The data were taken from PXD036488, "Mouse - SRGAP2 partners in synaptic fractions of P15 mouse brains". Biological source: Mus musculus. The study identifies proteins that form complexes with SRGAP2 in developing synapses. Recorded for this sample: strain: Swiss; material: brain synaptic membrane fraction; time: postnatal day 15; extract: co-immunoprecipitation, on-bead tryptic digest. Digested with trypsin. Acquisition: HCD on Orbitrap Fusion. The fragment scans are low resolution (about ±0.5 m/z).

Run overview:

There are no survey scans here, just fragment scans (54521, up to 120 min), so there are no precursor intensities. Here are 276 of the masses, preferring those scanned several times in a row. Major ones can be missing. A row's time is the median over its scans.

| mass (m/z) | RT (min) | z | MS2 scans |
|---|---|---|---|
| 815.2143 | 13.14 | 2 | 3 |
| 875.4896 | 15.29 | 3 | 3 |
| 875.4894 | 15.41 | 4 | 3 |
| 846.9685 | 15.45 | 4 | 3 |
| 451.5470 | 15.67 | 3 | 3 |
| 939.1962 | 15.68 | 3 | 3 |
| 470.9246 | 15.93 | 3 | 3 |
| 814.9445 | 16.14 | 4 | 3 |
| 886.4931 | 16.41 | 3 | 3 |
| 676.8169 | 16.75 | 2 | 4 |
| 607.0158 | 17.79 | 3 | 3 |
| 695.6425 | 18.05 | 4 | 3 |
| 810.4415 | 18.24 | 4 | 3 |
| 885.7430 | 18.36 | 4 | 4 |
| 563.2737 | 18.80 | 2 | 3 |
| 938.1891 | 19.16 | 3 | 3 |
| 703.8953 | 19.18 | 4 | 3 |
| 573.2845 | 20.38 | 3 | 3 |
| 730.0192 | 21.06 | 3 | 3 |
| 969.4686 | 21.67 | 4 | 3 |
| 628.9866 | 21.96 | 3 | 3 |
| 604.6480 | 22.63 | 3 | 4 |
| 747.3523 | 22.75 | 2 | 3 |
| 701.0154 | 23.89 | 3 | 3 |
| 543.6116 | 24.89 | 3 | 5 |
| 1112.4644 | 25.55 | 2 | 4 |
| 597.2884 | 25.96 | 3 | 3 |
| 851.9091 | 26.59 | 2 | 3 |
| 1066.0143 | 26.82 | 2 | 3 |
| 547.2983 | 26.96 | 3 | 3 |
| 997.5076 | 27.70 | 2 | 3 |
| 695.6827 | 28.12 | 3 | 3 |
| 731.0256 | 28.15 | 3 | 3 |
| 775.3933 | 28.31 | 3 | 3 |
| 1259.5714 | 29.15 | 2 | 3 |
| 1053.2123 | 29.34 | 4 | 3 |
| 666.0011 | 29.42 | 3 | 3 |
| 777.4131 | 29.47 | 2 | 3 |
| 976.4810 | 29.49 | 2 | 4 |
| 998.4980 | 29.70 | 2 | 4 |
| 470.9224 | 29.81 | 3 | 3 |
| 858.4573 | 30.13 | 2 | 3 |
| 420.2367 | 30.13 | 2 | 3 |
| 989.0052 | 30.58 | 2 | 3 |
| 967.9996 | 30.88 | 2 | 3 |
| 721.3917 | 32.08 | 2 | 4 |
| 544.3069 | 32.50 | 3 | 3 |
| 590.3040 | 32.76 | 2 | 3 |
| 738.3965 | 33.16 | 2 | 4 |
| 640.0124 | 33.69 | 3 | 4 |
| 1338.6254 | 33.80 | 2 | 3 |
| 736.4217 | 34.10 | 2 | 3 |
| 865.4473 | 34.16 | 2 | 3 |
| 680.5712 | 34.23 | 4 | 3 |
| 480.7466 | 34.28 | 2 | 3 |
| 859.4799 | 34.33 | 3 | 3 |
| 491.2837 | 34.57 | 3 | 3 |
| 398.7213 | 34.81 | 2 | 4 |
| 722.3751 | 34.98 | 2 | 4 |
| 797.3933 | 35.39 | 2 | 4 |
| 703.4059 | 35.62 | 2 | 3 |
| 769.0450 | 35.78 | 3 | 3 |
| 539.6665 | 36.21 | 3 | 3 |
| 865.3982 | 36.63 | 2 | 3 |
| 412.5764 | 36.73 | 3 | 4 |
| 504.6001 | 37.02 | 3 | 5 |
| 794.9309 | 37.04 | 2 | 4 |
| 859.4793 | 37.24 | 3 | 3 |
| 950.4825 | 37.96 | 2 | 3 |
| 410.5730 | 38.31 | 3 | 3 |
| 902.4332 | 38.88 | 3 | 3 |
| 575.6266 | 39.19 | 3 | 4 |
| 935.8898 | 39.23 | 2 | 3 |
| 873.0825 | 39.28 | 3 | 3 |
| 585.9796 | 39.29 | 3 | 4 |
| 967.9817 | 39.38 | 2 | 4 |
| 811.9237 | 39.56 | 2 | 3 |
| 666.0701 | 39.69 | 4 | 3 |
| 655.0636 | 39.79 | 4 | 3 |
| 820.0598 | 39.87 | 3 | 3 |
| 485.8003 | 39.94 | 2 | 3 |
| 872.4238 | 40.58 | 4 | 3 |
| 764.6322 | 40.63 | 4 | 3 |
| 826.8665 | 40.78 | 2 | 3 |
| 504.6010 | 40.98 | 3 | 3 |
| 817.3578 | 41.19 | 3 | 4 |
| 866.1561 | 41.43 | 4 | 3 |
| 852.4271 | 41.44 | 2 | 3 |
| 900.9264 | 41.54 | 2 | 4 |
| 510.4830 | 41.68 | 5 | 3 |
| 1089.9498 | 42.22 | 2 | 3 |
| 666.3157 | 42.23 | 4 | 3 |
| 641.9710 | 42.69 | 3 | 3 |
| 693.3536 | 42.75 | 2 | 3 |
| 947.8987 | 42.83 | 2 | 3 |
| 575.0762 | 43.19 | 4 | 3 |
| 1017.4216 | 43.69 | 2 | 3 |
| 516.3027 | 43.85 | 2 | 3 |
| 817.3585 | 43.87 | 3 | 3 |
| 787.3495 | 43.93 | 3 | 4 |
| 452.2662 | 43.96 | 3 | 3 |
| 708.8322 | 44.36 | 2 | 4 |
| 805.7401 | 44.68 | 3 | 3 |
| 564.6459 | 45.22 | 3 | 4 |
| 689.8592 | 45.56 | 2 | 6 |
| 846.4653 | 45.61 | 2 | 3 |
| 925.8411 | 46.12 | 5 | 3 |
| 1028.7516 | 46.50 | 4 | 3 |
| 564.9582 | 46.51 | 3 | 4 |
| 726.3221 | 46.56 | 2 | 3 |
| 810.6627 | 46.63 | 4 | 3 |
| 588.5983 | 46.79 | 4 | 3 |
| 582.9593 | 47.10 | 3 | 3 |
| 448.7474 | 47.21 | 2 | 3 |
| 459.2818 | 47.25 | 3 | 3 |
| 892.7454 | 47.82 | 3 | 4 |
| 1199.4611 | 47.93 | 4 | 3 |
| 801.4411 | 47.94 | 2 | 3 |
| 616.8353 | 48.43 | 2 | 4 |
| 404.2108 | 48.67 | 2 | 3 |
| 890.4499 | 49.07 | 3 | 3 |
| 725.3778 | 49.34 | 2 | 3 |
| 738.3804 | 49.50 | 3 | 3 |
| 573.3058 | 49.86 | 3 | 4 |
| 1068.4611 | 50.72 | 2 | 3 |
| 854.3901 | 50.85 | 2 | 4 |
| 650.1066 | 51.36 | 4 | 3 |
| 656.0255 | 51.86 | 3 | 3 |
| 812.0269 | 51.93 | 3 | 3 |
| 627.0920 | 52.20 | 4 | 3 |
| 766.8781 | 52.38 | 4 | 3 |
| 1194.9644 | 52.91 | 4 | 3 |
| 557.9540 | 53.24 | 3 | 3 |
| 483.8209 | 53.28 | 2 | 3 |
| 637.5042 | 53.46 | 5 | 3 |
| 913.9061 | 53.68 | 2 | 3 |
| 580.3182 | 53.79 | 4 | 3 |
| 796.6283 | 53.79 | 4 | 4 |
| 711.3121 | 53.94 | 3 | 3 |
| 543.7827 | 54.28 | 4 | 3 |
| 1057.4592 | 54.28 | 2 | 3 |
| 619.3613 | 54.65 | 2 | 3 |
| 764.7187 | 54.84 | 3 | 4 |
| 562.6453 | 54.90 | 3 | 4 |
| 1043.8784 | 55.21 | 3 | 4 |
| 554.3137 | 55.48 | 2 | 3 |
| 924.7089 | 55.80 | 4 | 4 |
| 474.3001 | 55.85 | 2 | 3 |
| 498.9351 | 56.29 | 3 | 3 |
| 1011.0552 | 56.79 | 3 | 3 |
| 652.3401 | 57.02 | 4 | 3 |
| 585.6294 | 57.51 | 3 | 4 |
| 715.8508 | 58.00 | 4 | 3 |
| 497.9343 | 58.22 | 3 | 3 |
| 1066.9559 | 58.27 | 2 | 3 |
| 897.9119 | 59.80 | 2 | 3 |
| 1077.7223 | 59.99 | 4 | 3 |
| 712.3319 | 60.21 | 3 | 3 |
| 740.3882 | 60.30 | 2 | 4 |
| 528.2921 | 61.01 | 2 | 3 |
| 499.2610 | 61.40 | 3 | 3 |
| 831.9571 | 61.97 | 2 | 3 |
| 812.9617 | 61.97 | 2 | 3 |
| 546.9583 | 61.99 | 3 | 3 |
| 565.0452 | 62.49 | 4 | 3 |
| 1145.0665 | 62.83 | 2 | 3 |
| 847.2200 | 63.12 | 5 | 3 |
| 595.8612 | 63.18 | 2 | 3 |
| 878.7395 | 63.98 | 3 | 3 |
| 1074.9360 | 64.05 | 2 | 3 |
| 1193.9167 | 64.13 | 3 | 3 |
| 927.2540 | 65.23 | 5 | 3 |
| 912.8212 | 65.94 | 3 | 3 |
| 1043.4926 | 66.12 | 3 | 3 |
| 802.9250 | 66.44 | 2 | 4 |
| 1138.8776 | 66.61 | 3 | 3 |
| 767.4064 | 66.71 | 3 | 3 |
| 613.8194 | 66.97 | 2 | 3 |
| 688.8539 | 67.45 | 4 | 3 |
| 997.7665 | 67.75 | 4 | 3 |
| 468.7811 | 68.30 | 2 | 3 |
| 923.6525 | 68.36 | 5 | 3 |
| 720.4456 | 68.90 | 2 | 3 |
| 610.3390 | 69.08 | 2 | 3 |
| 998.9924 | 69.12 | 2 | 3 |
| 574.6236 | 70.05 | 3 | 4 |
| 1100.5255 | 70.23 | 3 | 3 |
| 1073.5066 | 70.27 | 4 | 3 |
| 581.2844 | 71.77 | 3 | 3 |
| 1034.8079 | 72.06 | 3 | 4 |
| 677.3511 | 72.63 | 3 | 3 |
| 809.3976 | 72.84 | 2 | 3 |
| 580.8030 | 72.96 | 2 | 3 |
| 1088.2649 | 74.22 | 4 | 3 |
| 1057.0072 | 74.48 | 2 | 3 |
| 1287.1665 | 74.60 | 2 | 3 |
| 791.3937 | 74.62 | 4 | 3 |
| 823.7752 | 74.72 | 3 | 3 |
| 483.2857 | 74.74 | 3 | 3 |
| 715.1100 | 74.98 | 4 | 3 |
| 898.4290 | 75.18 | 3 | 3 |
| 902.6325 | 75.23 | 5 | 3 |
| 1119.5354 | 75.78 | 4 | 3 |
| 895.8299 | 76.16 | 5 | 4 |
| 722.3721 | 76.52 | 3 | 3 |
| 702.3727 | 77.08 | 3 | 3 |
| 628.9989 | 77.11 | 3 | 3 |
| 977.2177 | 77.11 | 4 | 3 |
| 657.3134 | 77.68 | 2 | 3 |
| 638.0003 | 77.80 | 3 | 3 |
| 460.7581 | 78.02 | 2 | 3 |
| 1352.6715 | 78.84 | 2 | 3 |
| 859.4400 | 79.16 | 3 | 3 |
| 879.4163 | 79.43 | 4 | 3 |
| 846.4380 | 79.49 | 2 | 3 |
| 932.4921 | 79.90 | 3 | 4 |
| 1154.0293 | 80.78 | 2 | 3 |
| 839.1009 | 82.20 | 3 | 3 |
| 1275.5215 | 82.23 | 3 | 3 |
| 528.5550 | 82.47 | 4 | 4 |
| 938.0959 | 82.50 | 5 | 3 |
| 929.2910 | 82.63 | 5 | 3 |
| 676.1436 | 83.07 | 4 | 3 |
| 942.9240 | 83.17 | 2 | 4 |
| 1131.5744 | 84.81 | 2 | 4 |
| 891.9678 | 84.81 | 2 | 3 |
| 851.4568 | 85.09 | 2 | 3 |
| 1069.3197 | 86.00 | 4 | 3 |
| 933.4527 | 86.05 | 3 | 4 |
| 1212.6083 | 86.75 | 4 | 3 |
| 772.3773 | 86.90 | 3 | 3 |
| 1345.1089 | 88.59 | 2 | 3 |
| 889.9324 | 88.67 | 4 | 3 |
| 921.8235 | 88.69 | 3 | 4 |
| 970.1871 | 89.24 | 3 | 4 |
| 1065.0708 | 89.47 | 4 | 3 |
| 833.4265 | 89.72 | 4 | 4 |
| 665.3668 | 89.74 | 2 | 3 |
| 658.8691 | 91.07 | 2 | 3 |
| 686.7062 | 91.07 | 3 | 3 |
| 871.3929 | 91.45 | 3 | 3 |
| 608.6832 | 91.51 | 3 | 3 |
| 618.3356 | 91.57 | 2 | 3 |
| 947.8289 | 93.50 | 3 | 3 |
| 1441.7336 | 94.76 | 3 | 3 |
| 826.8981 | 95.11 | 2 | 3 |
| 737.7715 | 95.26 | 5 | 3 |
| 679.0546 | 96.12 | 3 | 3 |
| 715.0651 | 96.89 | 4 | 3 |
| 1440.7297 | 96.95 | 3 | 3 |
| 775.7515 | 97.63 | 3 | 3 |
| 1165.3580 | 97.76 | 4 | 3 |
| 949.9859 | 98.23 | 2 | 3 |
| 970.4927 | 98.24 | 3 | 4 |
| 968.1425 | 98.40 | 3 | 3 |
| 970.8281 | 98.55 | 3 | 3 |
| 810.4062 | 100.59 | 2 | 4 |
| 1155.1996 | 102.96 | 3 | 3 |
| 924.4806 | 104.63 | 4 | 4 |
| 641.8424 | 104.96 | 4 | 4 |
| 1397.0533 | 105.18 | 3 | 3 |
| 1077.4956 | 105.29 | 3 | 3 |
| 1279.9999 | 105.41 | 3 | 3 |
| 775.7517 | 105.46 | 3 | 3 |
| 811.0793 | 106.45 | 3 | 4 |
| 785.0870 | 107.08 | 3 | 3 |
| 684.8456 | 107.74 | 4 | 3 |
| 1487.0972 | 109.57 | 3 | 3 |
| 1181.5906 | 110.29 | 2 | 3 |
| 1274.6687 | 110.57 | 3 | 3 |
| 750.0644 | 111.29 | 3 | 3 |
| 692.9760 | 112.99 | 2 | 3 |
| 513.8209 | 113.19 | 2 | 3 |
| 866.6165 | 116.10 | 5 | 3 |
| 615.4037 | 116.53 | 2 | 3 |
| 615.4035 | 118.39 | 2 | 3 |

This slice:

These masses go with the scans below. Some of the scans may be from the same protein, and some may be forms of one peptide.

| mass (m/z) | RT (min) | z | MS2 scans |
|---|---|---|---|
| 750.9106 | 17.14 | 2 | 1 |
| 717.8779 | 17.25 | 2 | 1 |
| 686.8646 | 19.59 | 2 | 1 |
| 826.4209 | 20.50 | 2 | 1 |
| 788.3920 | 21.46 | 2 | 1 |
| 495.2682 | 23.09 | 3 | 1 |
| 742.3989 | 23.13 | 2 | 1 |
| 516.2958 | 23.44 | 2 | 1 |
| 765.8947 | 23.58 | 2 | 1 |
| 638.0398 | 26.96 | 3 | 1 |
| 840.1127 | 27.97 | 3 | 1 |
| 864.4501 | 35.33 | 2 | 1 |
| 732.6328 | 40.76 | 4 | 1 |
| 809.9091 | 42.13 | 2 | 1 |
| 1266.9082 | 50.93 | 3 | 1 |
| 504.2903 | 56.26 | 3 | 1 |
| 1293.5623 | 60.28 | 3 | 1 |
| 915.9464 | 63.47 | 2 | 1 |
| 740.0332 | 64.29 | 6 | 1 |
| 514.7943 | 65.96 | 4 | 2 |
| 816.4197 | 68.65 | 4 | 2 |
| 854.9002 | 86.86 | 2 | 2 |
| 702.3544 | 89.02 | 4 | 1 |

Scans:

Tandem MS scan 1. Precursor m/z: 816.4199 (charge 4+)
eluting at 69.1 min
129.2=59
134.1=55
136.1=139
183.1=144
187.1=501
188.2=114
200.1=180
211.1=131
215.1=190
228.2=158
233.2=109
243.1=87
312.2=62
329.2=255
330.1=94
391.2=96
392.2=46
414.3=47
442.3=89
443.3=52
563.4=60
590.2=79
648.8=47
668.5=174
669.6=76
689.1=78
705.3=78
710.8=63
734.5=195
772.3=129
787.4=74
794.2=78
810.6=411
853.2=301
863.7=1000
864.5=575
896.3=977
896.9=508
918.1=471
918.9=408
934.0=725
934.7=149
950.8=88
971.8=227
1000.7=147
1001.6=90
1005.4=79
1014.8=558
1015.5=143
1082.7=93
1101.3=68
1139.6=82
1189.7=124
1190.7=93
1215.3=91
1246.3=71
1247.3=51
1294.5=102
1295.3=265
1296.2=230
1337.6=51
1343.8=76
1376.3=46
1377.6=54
Assignments: nothing assigned
Peptide: no peptide assigned

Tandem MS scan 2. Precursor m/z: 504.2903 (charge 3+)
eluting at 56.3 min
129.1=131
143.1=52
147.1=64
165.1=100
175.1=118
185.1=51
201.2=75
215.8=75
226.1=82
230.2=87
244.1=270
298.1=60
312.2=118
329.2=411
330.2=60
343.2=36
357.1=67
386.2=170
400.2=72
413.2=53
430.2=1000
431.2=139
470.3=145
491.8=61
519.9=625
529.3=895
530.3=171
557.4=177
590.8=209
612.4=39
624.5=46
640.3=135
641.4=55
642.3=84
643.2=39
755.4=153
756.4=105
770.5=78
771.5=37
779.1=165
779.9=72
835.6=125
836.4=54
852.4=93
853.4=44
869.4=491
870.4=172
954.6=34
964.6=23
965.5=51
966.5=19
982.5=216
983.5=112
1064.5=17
Assignments: y3++ at 165.1, y1+ at 175.1, y4++ at 215.8, b2-H2O+ at 226.1, b2+ at 244.1, y3-NH3+ at 312.2, y3+ at 329.2, b3+ at 357.1, y4-NH3+ at 413.2, y4+ at 430.2, y4+ isotope at 431.2, b4+ at 470.3, b9++ at 491.8, y5+ at 529.3, y5+ isotope at 530.3, a6+ at 612.4, y6-H2O+ at 624.5, b6+ or b12++ at 640.3, y6+ at 642.3, y6+ isotope at 643.2, b7+ at 755.4, b8-NH3+ at 852.4, b8-NH3+ isotope at 853.4, b8+ at 869.4, b8+ isotope at 870.4, b9-H2O+ at 964.6, b9-NH3+ at 965.5, b9+ at 982.5, b9+ isotope at 983.5, b10-NH3+ at 1064.5
Peptide: KDLIGIDNLVTPGR - confident

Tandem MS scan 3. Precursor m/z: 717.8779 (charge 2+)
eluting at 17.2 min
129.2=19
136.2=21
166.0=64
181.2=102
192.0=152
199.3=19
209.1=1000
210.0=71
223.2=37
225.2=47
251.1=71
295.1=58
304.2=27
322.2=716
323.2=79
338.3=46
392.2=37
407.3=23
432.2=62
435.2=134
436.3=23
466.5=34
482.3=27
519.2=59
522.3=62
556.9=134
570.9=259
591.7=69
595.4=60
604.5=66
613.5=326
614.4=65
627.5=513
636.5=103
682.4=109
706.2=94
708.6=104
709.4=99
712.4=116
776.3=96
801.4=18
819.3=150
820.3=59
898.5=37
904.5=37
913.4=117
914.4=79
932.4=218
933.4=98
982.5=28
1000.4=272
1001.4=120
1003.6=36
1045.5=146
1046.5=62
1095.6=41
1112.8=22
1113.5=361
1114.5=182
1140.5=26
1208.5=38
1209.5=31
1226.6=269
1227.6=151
Assignments: imm Y at 136.2, a2+ at 181.2, b2-NH3+ at 192.0, b2+ at 209.1, y2+ at 295.1, b3-H2O+ at 304.2, b3+ at 322.2, a4+ at 407.3, y3+ at 432.2, b4+ at 435.2, b4+ isotope at 436.3, y4+ at 519.2, b5+ at 522.3, b10++ at 570.9, y10++ at 613.5, b11++ at 627.5, y11++ at 682.4, prec-H2O++ at 708.6, y6+ at 776.3, b8-H2O+ at 898.5, y7+ at 913.4, y7+ isotope at 914.4, y8-H2O+ at 982.5, y8+ at 1000.4, y8+ isotope at 1001.4, b9+ at 1003.6, y9-H2O+ at 1095.6, y9+ at 1113.5, y9+ isotope at 1114.5, b10+ at 1140.5, y10+ at 1226.6, y10+ isotope at 1227.6
Peptide: AHILSHKESHLY - confident

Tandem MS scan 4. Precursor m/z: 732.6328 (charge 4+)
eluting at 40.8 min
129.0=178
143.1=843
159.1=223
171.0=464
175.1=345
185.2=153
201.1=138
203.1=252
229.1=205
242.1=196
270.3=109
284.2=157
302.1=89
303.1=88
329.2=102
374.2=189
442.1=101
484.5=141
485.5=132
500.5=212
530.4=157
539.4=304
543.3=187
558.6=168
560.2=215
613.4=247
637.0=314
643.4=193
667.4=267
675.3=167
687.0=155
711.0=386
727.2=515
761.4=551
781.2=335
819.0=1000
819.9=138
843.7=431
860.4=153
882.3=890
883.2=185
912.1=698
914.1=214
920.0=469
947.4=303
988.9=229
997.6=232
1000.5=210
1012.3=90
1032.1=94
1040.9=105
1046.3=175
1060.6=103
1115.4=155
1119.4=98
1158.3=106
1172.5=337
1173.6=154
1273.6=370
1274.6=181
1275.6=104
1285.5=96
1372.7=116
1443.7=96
Assignments: y1-H2O+ at 129.0, a2+ at 143.1, b2+ at 171.0, b3+ at 284.2, y5-NH3+ at 539.4, y6+ at 613.4, y14++ at 687.0, y23+++ at 781.2, b16-H2O++ at 819.0, y25+++ at 843.7, y26+++ at 882.3, y27+++ at 920.0, y10+ at 1000.5, y11+ at 1115.4, b23++ or b11+ at 1158.3, y12+ at 1172.5, y12+ isotope at 1173.6, y13+ at 1273.6, y13+ isotope at 1274.6, y14+ at 1372.7, y15+ at 1443.7
Peptide: GIIDSTTGEQRQVVAVTGDGTNDGPALKK - probable

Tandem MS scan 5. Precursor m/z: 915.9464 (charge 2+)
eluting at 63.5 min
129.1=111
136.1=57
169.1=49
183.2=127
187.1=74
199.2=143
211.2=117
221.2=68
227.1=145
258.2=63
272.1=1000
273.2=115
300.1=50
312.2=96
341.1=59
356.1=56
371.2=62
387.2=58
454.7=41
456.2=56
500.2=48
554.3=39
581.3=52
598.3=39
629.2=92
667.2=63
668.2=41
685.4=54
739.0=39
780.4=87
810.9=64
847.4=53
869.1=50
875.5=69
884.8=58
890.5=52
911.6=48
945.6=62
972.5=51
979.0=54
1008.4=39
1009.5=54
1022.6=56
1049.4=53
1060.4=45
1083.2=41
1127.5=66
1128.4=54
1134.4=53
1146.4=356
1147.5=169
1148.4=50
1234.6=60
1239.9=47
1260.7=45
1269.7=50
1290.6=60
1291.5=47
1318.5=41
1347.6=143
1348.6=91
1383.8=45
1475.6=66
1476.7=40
Assignments: a2+ at 199.2, b2+ at 227.1, y2+ at 272.1, b3+ at 356.1, y3+ at 387.2, a5+ at 456.2, y4+ at 500.2, b7+ at 598.3, y5+ at 629.2, b8+ at 685.4, y7+ at 847.4, y9+ at 1049.4, y10+ at 1146.4, y10+ isotope at 1147.5, y12+ at 1290.6, y12+ isotope at 1291.5, y13+ at 1347.6, y13+ isotope at 1348.6, y15+ at 1475.6, y15+ isotope at 1476.7
Peptide: LLEGAGGSPSDAFEIDPR - confident

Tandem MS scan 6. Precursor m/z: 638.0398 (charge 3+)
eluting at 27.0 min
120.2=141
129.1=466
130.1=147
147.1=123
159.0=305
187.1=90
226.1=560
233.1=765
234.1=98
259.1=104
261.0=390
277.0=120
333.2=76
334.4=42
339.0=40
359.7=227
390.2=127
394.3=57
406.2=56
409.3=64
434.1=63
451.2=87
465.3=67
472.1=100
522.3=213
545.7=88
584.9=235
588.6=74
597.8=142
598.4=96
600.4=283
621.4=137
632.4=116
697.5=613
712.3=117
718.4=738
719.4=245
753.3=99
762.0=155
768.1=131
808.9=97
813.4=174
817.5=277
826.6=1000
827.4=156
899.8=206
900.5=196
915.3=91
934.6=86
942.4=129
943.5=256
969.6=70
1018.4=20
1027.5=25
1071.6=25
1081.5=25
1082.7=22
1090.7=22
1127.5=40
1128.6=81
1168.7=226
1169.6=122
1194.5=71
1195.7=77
Assignments: a2+ at 233.1, b2+ at 261.0, y6++ at 359.7, b3+ at 390.2, y3+ at 409.3, y12+++ at 465.3, y8++ at 472.1, y4+ at 522.3, y10++ at 584.9, b10++ at 597.8, y15+++ at 600.4, y5+ at 621.4, prec-H2O+++ at 632.4, y12++ at 697.5, y6+ at 718.4, y6+ isotope at 719.4, y13++ at 762.0, a7+ at 813.4, y14++ at 826.6, y15++ at 899.8, y8+ at 943.5, b8+ at 969.6, y9+ at 1071.6, y10+ at 1168.7, y10+ isotope at 1169.6, b10+ at 1194.5
Peptide: LFEEPKPKPKPVLFSR - confident

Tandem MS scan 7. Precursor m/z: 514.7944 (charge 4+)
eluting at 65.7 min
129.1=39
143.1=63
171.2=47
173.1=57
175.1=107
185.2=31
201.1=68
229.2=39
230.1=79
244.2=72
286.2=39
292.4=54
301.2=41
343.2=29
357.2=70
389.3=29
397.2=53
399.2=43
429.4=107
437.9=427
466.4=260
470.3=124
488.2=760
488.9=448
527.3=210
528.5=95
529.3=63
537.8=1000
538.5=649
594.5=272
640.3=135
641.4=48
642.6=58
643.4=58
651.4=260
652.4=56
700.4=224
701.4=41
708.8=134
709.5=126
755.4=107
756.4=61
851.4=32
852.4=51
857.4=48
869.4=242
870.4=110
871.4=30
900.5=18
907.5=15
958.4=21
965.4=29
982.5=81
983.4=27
Against scan 2, this peptide measures about 545.30 Da heavier. Shared peaks include scan 2's b2+, b3+, b4+, b7+, b8+, b9+ and y1+. Moved by the same mass, divided by the ion's charge: that scan's y3++ to 437.9 (y7++ here), y4++ to 488.2 (y8++ here).
Assignments: y1+ at 175.1, b2+ at 244.2, b3+ at 357.2, y6++ at 389.3, y7++ at 437.9, b4+ at 470.3, y8++ at 488.2, b5+ at 527.3, b5+ isotope at 528.5, y9++ at 537.8, y10++ at 594.5, b6+ or b12++ at 640.3, y11++ at 651.4, y12++ at 708.8, b7+ at 755.4, b8-H2O+ at 851.4, b8-NH3+ at 852.4, b8+ at 869.4, b8+ isotope at 870.4, b9+ at 982.5, b9+ isotope at 983.4
Peptide: KDLIGIDNLVTPGREFIR - confident

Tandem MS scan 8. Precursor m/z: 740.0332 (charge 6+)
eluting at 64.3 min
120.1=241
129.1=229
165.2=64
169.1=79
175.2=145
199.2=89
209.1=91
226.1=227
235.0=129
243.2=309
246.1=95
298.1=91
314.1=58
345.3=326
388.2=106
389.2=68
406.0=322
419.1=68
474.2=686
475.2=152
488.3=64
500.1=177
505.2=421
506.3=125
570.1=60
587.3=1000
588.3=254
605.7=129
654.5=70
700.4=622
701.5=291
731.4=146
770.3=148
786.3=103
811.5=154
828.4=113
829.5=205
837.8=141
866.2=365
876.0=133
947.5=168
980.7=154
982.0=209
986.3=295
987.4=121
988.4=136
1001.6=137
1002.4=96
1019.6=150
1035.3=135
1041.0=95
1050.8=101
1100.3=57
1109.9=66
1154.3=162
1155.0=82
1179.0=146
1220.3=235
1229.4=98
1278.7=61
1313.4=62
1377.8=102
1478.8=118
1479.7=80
Assignments: imm F at 120.1, y1+ at 175.2, b2-NH3+ at 226.1, b2+ at 243.2, y2+ at 246.1, y3+ at 345.3, b3-H2O+ at 388.2, b3+ at 406.0, y4+ at 474.2, y4+ isotope at 475.2, b4+ at 505.2, b4+ isotope at 506.3, y5+ at 587.3, y5+ isotope at 588.3, y6+ at 700.4, y7-NH3+ at 811.5, y7+ at 828.4, y27+++ at 1050.8, b30+++ at 1154.3, y30+++ at 1155.0, b20++ at 1220.3, y33+++ at 1278.7, y12+ at 1377.8
Peptide: NKYVPQQDALEDRIMEFHHSHVGQTPAESDFQLLEVAR - confident

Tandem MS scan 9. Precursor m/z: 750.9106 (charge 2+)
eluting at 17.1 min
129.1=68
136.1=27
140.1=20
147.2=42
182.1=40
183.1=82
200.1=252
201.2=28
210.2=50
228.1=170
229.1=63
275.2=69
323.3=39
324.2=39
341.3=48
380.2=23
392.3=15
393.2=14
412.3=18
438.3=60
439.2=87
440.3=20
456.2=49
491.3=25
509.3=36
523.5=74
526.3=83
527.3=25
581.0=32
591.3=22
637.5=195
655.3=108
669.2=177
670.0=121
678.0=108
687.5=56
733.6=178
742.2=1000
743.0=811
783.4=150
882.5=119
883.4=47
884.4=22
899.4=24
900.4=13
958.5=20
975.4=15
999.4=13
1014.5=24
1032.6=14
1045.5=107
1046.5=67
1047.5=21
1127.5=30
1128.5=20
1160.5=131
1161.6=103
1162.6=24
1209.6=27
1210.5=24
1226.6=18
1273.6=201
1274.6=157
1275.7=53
Assignments: y1-H2O+ at 129.1, imm Y at 136.1, y1+ at 147.2, a2+ at 200.1, b2-H2O+ at 210.2, b2+ at 228.1, y2+ at 275.2, b3-H2O+ at 323.3, b3+ at 341.3, y3+ at 412.3, b4-H2O+ at 438.3, b4-NH3+ at 439.2, b4-NH3+ isotope at 440.3, b4+ at 456.2, y5-NH3+ at 509.3, y5+ at 526.3, y5+ isotope at 527.3, a5+ at 591.3, y11++ at 637.5, y6+ at 655.3, b12++ or y12-H2O++ at 678.0, prec-H2O++ at 742.2, y7+ at 783.4, y8+ at 882.5, y8+ isotope at 883.4, b8-NH3+ at 958.5, b8+ at 975.4, b9-H2O+ at 1014.5, b9+ at 1032.6, y9+ at 1045.5, y9+ isotope at 1046.5, y10+ at 1160.5, y10+ isotope at 1161.6, b11-NH3+ at 1209.6, b11-NH3+ isotope at 1210.5, b11+ at 1226.6, y11+ at 1273.6, y11+ isotope at 1274.6
Peptide: QVLDYVKEGGHKK - confident

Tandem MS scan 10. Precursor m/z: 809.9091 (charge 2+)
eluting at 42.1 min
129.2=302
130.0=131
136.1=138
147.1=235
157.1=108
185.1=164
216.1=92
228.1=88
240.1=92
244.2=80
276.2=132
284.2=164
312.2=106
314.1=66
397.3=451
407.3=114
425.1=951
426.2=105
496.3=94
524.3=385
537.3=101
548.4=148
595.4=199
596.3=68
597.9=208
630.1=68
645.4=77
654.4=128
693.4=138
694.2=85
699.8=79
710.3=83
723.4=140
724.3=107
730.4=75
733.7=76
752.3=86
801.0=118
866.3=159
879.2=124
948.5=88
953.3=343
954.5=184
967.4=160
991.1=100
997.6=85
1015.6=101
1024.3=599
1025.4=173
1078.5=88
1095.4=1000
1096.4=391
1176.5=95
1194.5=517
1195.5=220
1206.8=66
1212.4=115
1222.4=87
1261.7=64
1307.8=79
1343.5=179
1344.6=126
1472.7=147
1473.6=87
Assignments: y1-H2O+ at 129.2, y1+ at 147.1, y2+ at 276.2, a3+ at 284.2, b3+ at 312.2, a4+ at 397.3, b4-H2O+ or y3+ at 407.3, b4+ at 425.1, b4+ isotope at 426.2, a5+ at 496.3, b5+ at 524.3, y10++ at 548.4, b6+ at 595.4, b6+ isotope at 596.3, y11++ or b12-H2O++ at 597.9, y12-H2O++ at 645.4, y12++ at 654.4, prec-H2O++ at 801.0, y7+ at 866.3, y8+ at 953.3, y8+ isotope at 954.5, y9+ at 1024.3, y9+ isotope at 1025.4, y10-NH3+ at 1078.5, y10+ at 1095.4, y10+ isotope at 1096.4, y11-H2O+ at 1176.5, y11+ at 1194.5, b12+ at 1212.4, b13+ at 1343.5, b13+ isotope at 1344.6, b14+ at 1472.7, b14+ isotope at 1473.6
Peptide: [-17.0265]-QSIIVAASSRSEMEK - confident

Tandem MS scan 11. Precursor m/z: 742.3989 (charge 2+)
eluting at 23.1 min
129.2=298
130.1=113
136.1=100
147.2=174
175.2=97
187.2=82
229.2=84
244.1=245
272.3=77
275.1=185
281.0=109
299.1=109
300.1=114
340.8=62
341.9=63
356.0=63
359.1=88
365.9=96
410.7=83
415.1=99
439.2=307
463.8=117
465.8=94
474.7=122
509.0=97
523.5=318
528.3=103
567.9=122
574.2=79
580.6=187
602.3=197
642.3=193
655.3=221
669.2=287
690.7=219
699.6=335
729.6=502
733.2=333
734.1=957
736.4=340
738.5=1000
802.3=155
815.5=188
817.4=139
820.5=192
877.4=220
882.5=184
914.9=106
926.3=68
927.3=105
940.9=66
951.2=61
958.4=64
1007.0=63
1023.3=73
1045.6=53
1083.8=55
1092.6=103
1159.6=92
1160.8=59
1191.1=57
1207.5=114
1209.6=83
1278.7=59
Compared with scan 9, this peptide measures about 17.02 Da lighter. Recurring here: that scan's y1+, y2+, y6+, y8+ and y9+. Shifted by that mass: scan 9's b4+ to 439.2, b8+ to 958.4, b11+ to 1209.6.
Assignments: imm Y at 136.1, y1+ at 147.2, y2+ at 275.1, b4+ at 439.2, y9++ at 523.5, a5+ at 574.2, b5+ at 602.3, y6+ at 655.3, prec-H2O++ at 733.2, y8+ at 882.5, b8+ at 958.4, y9+ at 1045.6, b11+ at 1209.6
Peptide: [-17.0265]-QVLDYVKEGGHKK - confident

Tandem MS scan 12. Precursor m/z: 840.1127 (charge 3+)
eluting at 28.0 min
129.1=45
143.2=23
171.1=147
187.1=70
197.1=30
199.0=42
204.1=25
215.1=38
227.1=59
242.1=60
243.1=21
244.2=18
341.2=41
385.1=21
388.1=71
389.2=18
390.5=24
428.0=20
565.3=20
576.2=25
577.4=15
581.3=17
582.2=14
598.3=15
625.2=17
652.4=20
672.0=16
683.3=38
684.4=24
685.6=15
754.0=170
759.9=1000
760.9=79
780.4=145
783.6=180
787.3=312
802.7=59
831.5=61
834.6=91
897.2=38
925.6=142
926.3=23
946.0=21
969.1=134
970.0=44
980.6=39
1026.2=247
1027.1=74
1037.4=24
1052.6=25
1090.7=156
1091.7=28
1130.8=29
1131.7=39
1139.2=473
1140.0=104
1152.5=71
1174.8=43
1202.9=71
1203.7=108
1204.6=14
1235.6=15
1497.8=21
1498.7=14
Assignments: y1-H2O+ at 129.1, a2+ at 143.2, b2+ at 171.1, y2-NH3+ at 187.1, y2+ at 204.1, b3+ at 242.1, y4+ at 388.1, y4+ isotope at 389.2, y7+ at 683.3, y22-H2O+++ or y22-NH3+++ at 754.0, y22+++ at 759.9, y8+ at 780.4, y23+++ at 783.6, y16-H2O++ at 831.5, y17++ at 897.2, y18++ at 925.6, b10+ at 926.3, y19++ at 969.1, y20++ at 1026.2, y21++ at 1090.7, y22++ at 1139.2, y23++ at 1174.8, y24++ at 1202.9
Peptide: LGAPENSGISTLERGQKPPPTPSGK - confident

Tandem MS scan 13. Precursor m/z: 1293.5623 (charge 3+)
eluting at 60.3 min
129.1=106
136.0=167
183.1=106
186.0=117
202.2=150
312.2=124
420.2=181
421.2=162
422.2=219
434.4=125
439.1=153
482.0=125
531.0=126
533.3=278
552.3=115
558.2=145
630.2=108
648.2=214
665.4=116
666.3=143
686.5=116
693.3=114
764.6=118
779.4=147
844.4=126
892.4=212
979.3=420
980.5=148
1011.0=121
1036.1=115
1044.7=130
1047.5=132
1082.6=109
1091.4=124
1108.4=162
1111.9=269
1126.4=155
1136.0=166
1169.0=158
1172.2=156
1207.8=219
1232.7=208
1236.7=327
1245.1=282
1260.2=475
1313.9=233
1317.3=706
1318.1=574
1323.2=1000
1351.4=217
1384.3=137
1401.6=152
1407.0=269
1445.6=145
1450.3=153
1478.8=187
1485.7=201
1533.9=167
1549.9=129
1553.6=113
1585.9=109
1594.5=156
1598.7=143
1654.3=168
Assignments: y4+ at 420.2, b5-H2O+ at 439.1, y5+ at 533.3, y6-H2O+ at 630.2, y6+ at 648.2, b8-NH3+ or y22+++ at 779.4, y8+ at 892.4, y9+ at 979.3, y20++ at 1047.5, y10-NH3+ at 1091.4, y10+ at 1108.4, y21++ at 1111.9, y22++ at 1169.0, y34+++ at 1207.8, y11+ at 1236.7, y25++ at 1323.2, y12+ at 1351.4, b28-H3PO4++ or y27-H3PO4++ at 1401.6, y26++ at 1407.0, b15-H3PO4+ or b29-H3PO4++ at 1445.6, y27++ at 1450.3, y30-H3PO4++ or b30-H2O++ at 1549.9, y15+ at 1594.5, y30++ at 1598.7, y31-H2O++ at 1654.3
Peptide: SNGPTPELLASS[+79.9663]PPDNKSPDEATAADQESEDDLSASR - possible / SNGPTPELLASSPPDNKS[+79.9663]PDEATAADQESEDDLSASR - unlikely / SNGPTPELLAS[+79.9663]SPPDNKSPDEATAADQESEDDLSASR - unlikely
The peaks do not settle the modification site.

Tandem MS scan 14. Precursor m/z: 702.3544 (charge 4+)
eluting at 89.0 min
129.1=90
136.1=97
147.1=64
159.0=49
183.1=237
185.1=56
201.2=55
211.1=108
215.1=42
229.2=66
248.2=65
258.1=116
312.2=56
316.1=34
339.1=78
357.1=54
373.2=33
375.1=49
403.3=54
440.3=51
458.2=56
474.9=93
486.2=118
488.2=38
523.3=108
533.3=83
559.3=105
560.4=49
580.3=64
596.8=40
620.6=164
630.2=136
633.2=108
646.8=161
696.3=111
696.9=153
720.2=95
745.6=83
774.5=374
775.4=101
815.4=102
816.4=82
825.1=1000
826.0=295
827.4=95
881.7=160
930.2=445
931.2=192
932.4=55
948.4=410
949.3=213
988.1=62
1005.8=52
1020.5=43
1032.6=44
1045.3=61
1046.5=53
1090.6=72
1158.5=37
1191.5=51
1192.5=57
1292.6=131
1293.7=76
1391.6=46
Assignments: y1-H2O+ at 129.1, y1+ at 147.1, y2+ at 248.2, b3+ at 339.1, a4+ at 458.2, b8++ at 474.9, b4+ at 486.2, b9++ at 523.3, y4+ at 533.3, y17+++ at 620.6, y5-H2O+ or b11++ at 630.2, b5+ at 633.2, y11++ at 646.8, y12++ at 696.3, b6+ at 720.2, y13++ at 745.6, y14++ at 774.5, y15++ at 825.1, y16++ at 881.7, y17++ at 930.2, b8+ at 948.4, b8+ isotope at 949.3, b9+ at 1045.3, y9+ at 1090.6, b10+ at 1158.5, y10+ at 1191.5, y11+ at 1292.6, y11+ isotope at 1293.7, y12+ at 1391.6
Peptide: SNHFFSLDPITGVVTTAEELDRETK - confident

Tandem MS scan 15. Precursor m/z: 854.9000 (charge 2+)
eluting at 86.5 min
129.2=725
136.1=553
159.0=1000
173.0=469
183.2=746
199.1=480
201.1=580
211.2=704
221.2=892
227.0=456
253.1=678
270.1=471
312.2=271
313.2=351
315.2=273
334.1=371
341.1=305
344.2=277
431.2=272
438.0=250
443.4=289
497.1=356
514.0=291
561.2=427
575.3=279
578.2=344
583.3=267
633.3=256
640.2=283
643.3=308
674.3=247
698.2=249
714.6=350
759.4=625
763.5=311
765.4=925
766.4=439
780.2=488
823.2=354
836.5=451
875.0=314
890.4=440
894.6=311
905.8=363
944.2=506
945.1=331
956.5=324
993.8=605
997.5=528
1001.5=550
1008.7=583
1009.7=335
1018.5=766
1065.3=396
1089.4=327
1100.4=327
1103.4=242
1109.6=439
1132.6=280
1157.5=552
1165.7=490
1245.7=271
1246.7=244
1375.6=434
Assignments: y1-H2O+ at 129.2, b2+ at 334.1, y4-NH3+ at 443.4, y5+ at 575.3, b4+ at 578.2, b5-NH3+ at 674.3, y7+ at 759.4, y8+ at 890.4, y9+ at 1018.5, y12+ at 1375.6
Peptide: WM[+15.9949]EDIQMAIDLAEK - probable

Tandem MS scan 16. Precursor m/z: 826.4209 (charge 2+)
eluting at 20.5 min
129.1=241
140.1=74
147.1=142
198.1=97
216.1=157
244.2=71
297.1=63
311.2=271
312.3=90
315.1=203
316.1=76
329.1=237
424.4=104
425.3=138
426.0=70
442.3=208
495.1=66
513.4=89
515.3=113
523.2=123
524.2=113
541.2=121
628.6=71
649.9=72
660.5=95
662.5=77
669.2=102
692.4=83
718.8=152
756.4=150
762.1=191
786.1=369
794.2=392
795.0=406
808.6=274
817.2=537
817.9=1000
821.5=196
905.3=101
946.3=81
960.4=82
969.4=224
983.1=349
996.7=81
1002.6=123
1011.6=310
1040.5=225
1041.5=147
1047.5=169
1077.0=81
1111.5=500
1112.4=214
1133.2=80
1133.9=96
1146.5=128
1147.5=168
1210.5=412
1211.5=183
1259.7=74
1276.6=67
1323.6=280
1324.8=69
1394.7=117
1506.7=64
Assignments: y1-H2O+ at 129.1, y1+ at 147.1, b2-H2O+ at 198.1, b2+ at 216.1, b3-H2O+ at 311.2, b3+ at 329.1, b4-NH3+ at 425.3, b4+ at 442.3, a5+ at 513.4, b5-H2O+ at 523.2, b5+ at 541.2, y12++ at 662.5, y13++ at 718.8, prec-H2O++ at 817.2, y8+ at 969.4, y9+ at 1040.5, y9+ isotope at 1041.5, y10+ at 1111.5, y10+ isotope at 1112.4, y11+ at 1210.5, y11+ isotope at 1211.5, y12+ at 1323.6, y12+ isotope at 1324.8, y14-NH3+ at 1506.7
Peptide: QSIIVAASSRSEM[+15.9949]EK - confident

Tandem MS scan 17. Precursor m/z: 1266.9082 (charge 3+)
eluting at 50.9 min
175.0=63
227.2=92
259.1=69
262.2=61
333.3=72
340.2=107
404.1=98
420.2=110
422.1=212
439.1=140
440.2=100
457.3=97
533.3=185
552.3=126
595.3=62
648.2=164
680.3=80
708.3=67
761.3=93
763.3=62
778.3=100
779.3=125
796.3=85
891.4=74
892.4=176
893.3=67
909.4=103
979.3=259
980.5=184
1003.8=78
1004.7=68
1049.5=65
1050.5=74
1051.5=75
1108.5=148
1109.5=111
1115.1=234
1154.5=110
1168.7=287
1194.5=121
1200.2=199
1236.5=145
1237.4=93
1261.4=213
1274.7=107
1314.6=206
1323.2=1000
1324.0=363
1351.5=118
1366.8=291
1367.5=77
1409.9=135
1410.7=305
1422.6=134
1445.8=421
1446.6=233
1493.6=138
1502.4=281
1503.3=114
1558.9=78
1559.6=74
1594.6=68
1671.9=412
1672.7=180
Assignments: y1+ at 175.0, b3+ at 259.1, y2+ at 262.2, y3+ at 333.3, y4+ at 420.2, b5-H2O+ at 439.1, b5+ at 457.3, y5+ at 533.3, y6+ at 648.2, y7+ at 763.3, b8-H2O+ at 778.3, b8-NH3+ or y22+++ at 779.3, b8+ at 796.3, b9-H2O+ at 891.4, y8+ at 892.4, y8+ isotope at 893.3, b9+ at 909.4, y9+ at 979.3, y19++ at 1003.8, b11-H2O+ at 1049.5, b11-NH3+ at 1050.5, y10+ at 1108.5, y10+ isotope at 1109.5, y32+++ at 1115.1, b12+ at 1154.5, y22++ at 1168.7, y35+++ at 1200.2, y11+ at 1236.5, y11+ isotope at 1237.4, y24++ at 1274.7, y25++ at 1323.2, y12+ at 1351.5, y26++ at 1366.8, y13+ at 1422.6, y28++ at 1445.8, y14+ at 1493.6, y29++ at 1502.4, y30++ at 1558.9, b16-H2O+ at 1559.6, y15+ at 1594.6, y32++ at 1671.9
Peptide: SNGPTPELLASSPPDNKSPDEATAADQESEDDLSASR - confident

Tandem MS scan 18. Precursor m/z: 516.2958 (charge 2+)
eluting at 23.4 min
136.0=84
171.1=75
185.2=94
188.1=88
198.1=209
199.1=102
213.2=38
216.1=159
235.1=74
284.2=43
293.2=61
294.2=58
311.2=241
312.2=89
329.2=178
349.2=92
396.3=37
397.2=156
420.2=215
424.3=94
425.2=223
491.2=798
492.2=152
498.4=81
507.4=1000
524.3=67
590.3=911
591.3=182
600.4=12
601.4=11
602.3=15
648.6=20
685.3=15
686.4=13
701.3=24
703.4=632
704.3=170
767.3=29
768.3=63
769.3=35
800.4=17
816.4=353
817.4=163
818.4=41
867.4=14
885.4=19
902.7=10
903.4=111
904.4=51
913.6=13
Relative to scan 16, the neutral mass is about 620.25 Da lighter. Recurring here: that scan's b2+ and b3+. Shifted by that mass: scan 16's y8+ to 349.2 (y3+ here), y9+ to 420.2 (y4+ here), y10+ to 491.2 (y5+ here), y11+ to 590.3 (y6+ here), y12+ to 703.4 (y7+ here).
Assignments: a2+ at 188.1, b2-H2O+ at 198.1, b2+ at 216.1, b3-H2O+ at 311.2, b3+ at 329.2, y3+ at 349.2, y4+ at 420.2, b4-H2O+ at 424.3, b4-NH3+ at 425.2, y5+ at 491.2, y5+ isotope at 492.2, prec-H2O++ at 507.4, b5-NH3+ at 524.3, y6+ at 590.3, y6+ isotope at 591.3, y7-H2O+ at 685.3, y7+ at 703.4, y7+ isotope at 704.3, y8+ at 816.4, y8+ isotope at 817.4, y9+ at 903.4, y9+ isotope at 904.4
Peptide: QSIIVAASSR - confident

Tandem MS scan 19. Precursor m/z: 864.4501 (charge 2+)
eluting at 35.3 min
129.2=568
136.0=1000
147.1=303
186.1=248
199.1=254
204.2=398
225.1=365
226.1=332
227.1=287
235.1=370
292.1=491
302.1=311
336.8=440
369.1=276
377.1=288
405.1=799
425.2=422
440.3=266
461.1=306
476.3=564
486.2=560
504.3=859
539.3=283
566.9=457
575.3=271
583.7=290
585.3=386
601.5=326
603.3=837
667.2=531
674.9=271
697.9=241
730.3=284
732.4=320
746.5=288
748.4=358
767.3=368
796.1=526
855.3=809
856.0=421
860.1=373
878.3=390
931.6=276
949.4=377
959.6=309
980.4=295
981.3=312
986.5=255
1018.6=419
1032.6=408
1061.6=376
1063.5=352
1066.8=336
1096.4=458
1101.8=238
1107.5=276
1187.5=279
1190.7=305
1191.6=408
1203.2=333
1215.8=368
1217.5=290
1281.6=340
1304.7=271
Assignments: b2+ at 225.1, b4+ at 425.2, b6+ at 667.2, y7-H2O+ at 730.3, y7+ at 748.4, y15++ at 796.1, prec-H2O++ at 855.3, b9+ at 980.4, y10+ at 1061.6, y11+ at 1190.7, b12+ at 1281.6
Peptide: HSEALEALETSIKGSR - confident

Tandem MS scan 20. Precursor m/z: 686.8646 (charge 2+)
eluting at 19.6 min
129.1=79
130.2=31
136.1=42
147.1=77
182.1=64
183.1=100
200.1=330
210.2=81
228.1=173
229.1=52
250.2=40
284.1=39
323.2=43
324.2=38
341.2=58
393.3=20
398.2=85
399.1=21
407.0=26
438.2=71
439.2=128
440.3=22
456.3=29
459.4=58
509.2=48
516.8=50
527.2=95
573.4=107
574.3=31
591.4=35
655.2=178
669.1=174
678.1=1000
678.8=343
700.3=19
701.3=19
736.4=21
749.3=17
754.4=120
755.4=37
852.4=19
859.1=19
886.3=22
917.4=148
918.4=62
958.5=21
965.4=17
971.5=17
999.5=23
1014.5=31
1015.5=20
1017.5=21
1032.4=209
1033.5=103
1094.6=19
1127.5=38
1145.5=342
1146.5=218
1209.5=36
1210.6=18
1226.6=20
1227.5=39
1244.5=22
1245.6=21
Compared with scan 9, this peptide measures about 128.09 Da lighter. Recurring here: scan 9's b2+, b4+ and y1+. Shifted by that mass: that scan's y3+ to 284.1 (y2+ here), y5+ to 398.2 (y4+ here), y6+ to 527.2 (y5+ here), y7+ to 655.2 (y6+ here), y8+ to 754.4 (y7+ here).
Assignments: y1-H2O+ at 129.1, imm Y at 136.1, y1+ at 147.1, a2+ at 200.1, b2-H2O+ at 210.2, b2+ at 228.1, y2+ at 284.1, y4+ at 398.2, y4+ isotope at 399.1, b4-H2O+ at 438.2, b4-NH3+ at 439.2, b4-NH3+ isotope at 440.3, b4+ at 456.3, y8++ at 459.4, y5-H2O+ at 509.2, y5+ at 527.2, y10++ at 573.4, a5+ at 591.4, y6+ at 655.2, prec-H2O++ at 678.1, prec-NH3++ at 678.8, b6-H2O+ at 700.3, b6-NH3+ at 701.3, y7-H2O+ at 736.4, y7+ at 754.4, y7+ isotope at 755.4, y8+ at 917.4, y8+ isotope at 918.4, b8-NH3+ at 958.5, y9+ at 1032.4, y9+ isotope at 1033.5, y10-H2O+ at 1127.5, y10+ at 1145.5, y10+ isotope at 1146.5, b11-NH3+ at 1209.5, b11-NH3+ isotope at 1210.6, y11-NH3+ at 1227.5, y11+ at 1244.5, y11+ isotope at 1245.6
Peptide: QVLDYVKEGGHK - confident

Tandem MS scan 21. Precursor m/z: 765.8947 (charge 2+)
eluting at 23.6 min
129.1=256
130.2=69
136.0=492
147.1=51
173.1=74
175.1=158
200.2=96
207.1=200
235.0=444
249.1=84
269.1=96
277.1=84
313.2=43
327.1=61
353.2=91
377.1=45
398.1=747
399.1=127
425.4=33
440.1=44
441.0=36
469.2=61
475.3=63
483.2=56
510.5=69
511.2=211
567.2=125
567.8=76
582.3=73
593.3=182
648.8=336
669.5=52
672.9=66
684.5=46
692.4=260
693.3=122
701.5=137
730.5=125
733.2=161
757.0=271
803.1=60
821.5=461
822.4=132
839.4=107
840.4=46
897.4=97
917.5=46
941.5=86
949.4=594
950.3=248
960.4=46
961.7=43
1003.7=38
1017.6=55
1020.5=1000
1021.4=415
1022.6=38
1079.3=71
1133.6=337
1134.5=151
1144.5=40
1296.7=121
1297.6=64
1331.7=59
Assignments: imm Y at 136.0, y1+ at 175.1, a2+ at 207.1, b2+ at 235.0, b3+ at 398.1, b3+ isotope at 399.1, y8++ at 475.3, a4+ at 483.2, b4+ at 511.2, y10++ at 567.2, b5+ at 582.3, y5+ at 593.3, y11++ at 648.8, y6+ or b6-H2O+ at 692.4, y12++ at 730.5, prec-H2O++ at 757.0, y7+ at 821.5, b7+ at 839.4, b7+ isotope at 840.4, y8+ at 949.4, y8+ isotope at 950.3, y9+ at 1020.5, y9+ isotope at 1021.4, y10+ at 1133.6, y10+ isotope at 1134.5, y11+ at 1296.7, y11+ isotope at 1297.6
Peptide: AYYIAKEVSTTER - confident

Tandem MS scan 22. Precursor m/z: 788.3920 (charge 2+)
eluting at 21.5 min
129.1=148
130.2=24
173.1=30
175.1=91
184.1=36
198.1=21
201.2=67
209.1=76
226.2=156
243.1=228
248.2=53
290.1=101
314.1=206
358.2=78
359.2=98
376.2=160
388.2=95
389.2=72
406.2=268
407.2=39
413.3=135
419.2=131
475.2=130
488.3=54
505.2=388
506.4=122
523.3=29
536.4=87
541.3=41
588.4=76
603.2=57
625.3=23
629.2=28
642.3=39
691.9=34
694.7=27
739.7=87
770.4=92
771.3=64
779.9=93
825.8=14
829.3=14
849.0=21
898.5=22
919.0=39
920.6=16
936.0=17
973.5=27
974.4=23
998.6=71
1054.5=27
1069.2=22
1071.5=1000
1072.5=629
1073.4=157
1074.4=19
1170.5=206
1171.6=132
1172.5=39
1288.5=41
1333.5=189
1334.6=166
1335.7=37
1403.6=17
Relative to scan 8, the neutral mass is about 2859.39 Da lighter. The peaks in common include scan 8's b2+, b3+, b4+ and y1+.
Assignments: y1+ at 175.1, b2-NH3+ at 226.2, b2+ at 243.1, y2+ at 290.1, b3-H2O+ at 388.2, b3+ at 406.2, b3+ isotope at 407.2, y3+ at 419.2, b4-NH3+ at 488.3, b4+ at 505.2, b4+ isotope at 506.4, y9++ at 536.4, y5+ at 603.2, y7-NH3+ at 829.3, b8+ at 973.5, y9-NH3+ at 1054.5, y9+ at 1071.5, y9+ isotope at 1072.5, y10+ at 1170.5, y10+ isotope at 1171.6, y11+ at 1333.5, y11+ isotope at 1334.6
Peptide: NKYVPQQDALEDR - confident

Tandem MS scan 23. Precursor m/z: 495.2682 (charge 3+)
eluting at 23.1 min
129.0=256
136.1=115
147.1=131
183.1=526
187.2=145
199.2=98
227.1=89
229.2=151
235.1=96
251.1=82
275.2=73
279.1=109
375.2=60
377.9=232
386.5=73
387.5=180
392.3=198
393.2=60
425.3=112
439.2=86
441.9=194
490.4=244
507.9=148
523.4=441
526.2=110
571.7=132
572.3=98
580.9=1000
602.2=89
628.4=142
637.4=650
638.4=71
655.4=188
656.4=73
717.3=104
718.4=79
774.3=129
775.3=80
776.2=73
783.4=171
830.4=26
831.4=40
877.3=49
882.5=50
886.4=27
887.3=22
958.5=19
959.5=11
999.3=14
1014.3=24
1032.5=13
Same neutral mass as scan 11, in a different charge state and at about the same time. Shared peaks include scan 11's b4+, b5+, b8+, y1+, y2+, y6+, y8+ and y9++.
Assignments: y1-H2O+ at 129.0, imm Y at 136.1, y1+ at 147.1, a2+ at 183.1, y4++ at 235.1, y2+ at 275.2, y10+++ at 387.5, y7++ at 392.3, y11+++ at 425.3, b4+ at 439.2, y8++ at 441.9, y9++ at 523.4, y5+ at 526.2, y10++ at 580.9, b5+ at 602.2, y11-H2O++ at 628.4, y11++ at 637.4, y6+ at 655.4, y6+ isotope at 656.4, y7+ at 783.4, y8+ at 882.5, b8+ at 958.5, b8+ isotope at 959.5
Peptide: [-17.0265]-QVLDYVKEGGHKK - confident

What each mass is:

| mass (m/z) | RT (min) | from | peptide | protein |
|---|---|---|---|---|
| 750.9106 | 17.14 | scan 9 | QVLDYVKEGGHKK | Farp1 |
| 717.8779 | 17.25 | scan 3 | AHILSHKESHLY | Farp1 |
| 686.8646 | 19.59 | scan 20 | QVLDYVKEGGHK | Farp1 |
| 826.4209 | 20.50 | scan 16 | QSIIVAASSRSEM[+15.9949]EK | Farp1 |
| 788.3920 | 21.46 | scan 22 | NKYVPQQDALEDR | Farp1 |
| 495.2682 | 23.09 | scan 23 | [-17.0265]-QVLDYVKEGGHKK | Farp1 |
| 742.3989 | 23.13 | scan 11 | [-17.0265]-QVLDYVKEGGHKK | Farp1 |
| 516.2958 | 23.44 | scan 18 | QSIIVAASSR | Farp1 |
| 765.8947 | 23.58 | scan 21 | AYYIAKEVSTTER | Farp1 |
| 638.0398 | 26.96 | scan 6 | LFEEPKPKPKPVLFSR | Farp1 |
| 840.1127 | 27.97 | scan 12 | LGAPENSGISTLERGQKPPPTPSGK | Farp1 |
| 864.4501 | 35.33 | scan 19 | HSEALEALETSIKGSR | Farp1 |
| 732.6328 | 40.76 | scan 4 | GIIDSTTGEQRQVVAVTGDGTNDGPALKK | Atp2b3 |
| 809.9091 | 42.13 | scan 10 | [-17.0265]-QSIIVAASSRSEMEK | Farp1 |
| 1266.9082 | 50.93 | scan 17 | SNGPTPELLASSPPDNKSPDEATAADQESEDDLSASR | Farp1 |
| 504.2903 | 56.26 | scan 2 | KDLIGIDNLVTPGR | Farp1 |
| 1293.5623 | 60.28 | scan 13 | SNGPTPELLASS[+79.9663]PPDNKSPDEATAADQESEDDLSASR (only a guess) | Farp1, if the peptide is right |
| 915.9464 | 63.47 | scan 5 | LLEGAGGSPSDAFEIDPR | Celsr2 |
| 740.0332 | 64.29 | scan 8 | NKYVPQQDALEDRIMEFHHSHVGQTPAESDFQLLEVAR | Farp1 |
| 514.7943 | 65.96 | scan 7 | KDLIGIDNLVTPGREFIR | Farp1 |
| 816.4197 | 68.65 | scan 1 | unknown | - |
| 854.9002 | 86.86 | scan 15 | WM[+15.9949]EDIQMAIDLAEK | Farp1 |
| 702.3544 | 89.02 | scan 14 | SNHFFSLDPITGVVTTAEELDRETK | Celsr2 |

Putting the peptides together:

- Scans 2, 3, 6, 7, 8, 9, 10, 11, 12, 15, 16, 17, 18, 19, 20, 21, 22 and 23: 15 peptides of FERM, ARHGEF and pleckstrin domain-containing protein 1 (Farp1, F8VPU2). These scans cover residues 14-38, 183-220, 318-333, 346-358, 543-555, 647-662, 748-765, 835-900 and 1037-1048 of its 1048 residues. Scan 13 may belong here too.
- Scans 5 and 14: 2 peptides of Cadherin EGF LAG seven-pass G-type receptor 2 (Celsr2, Q9R0M0). These scans cover residues 228-252 and 328-345 of its 2919 residues.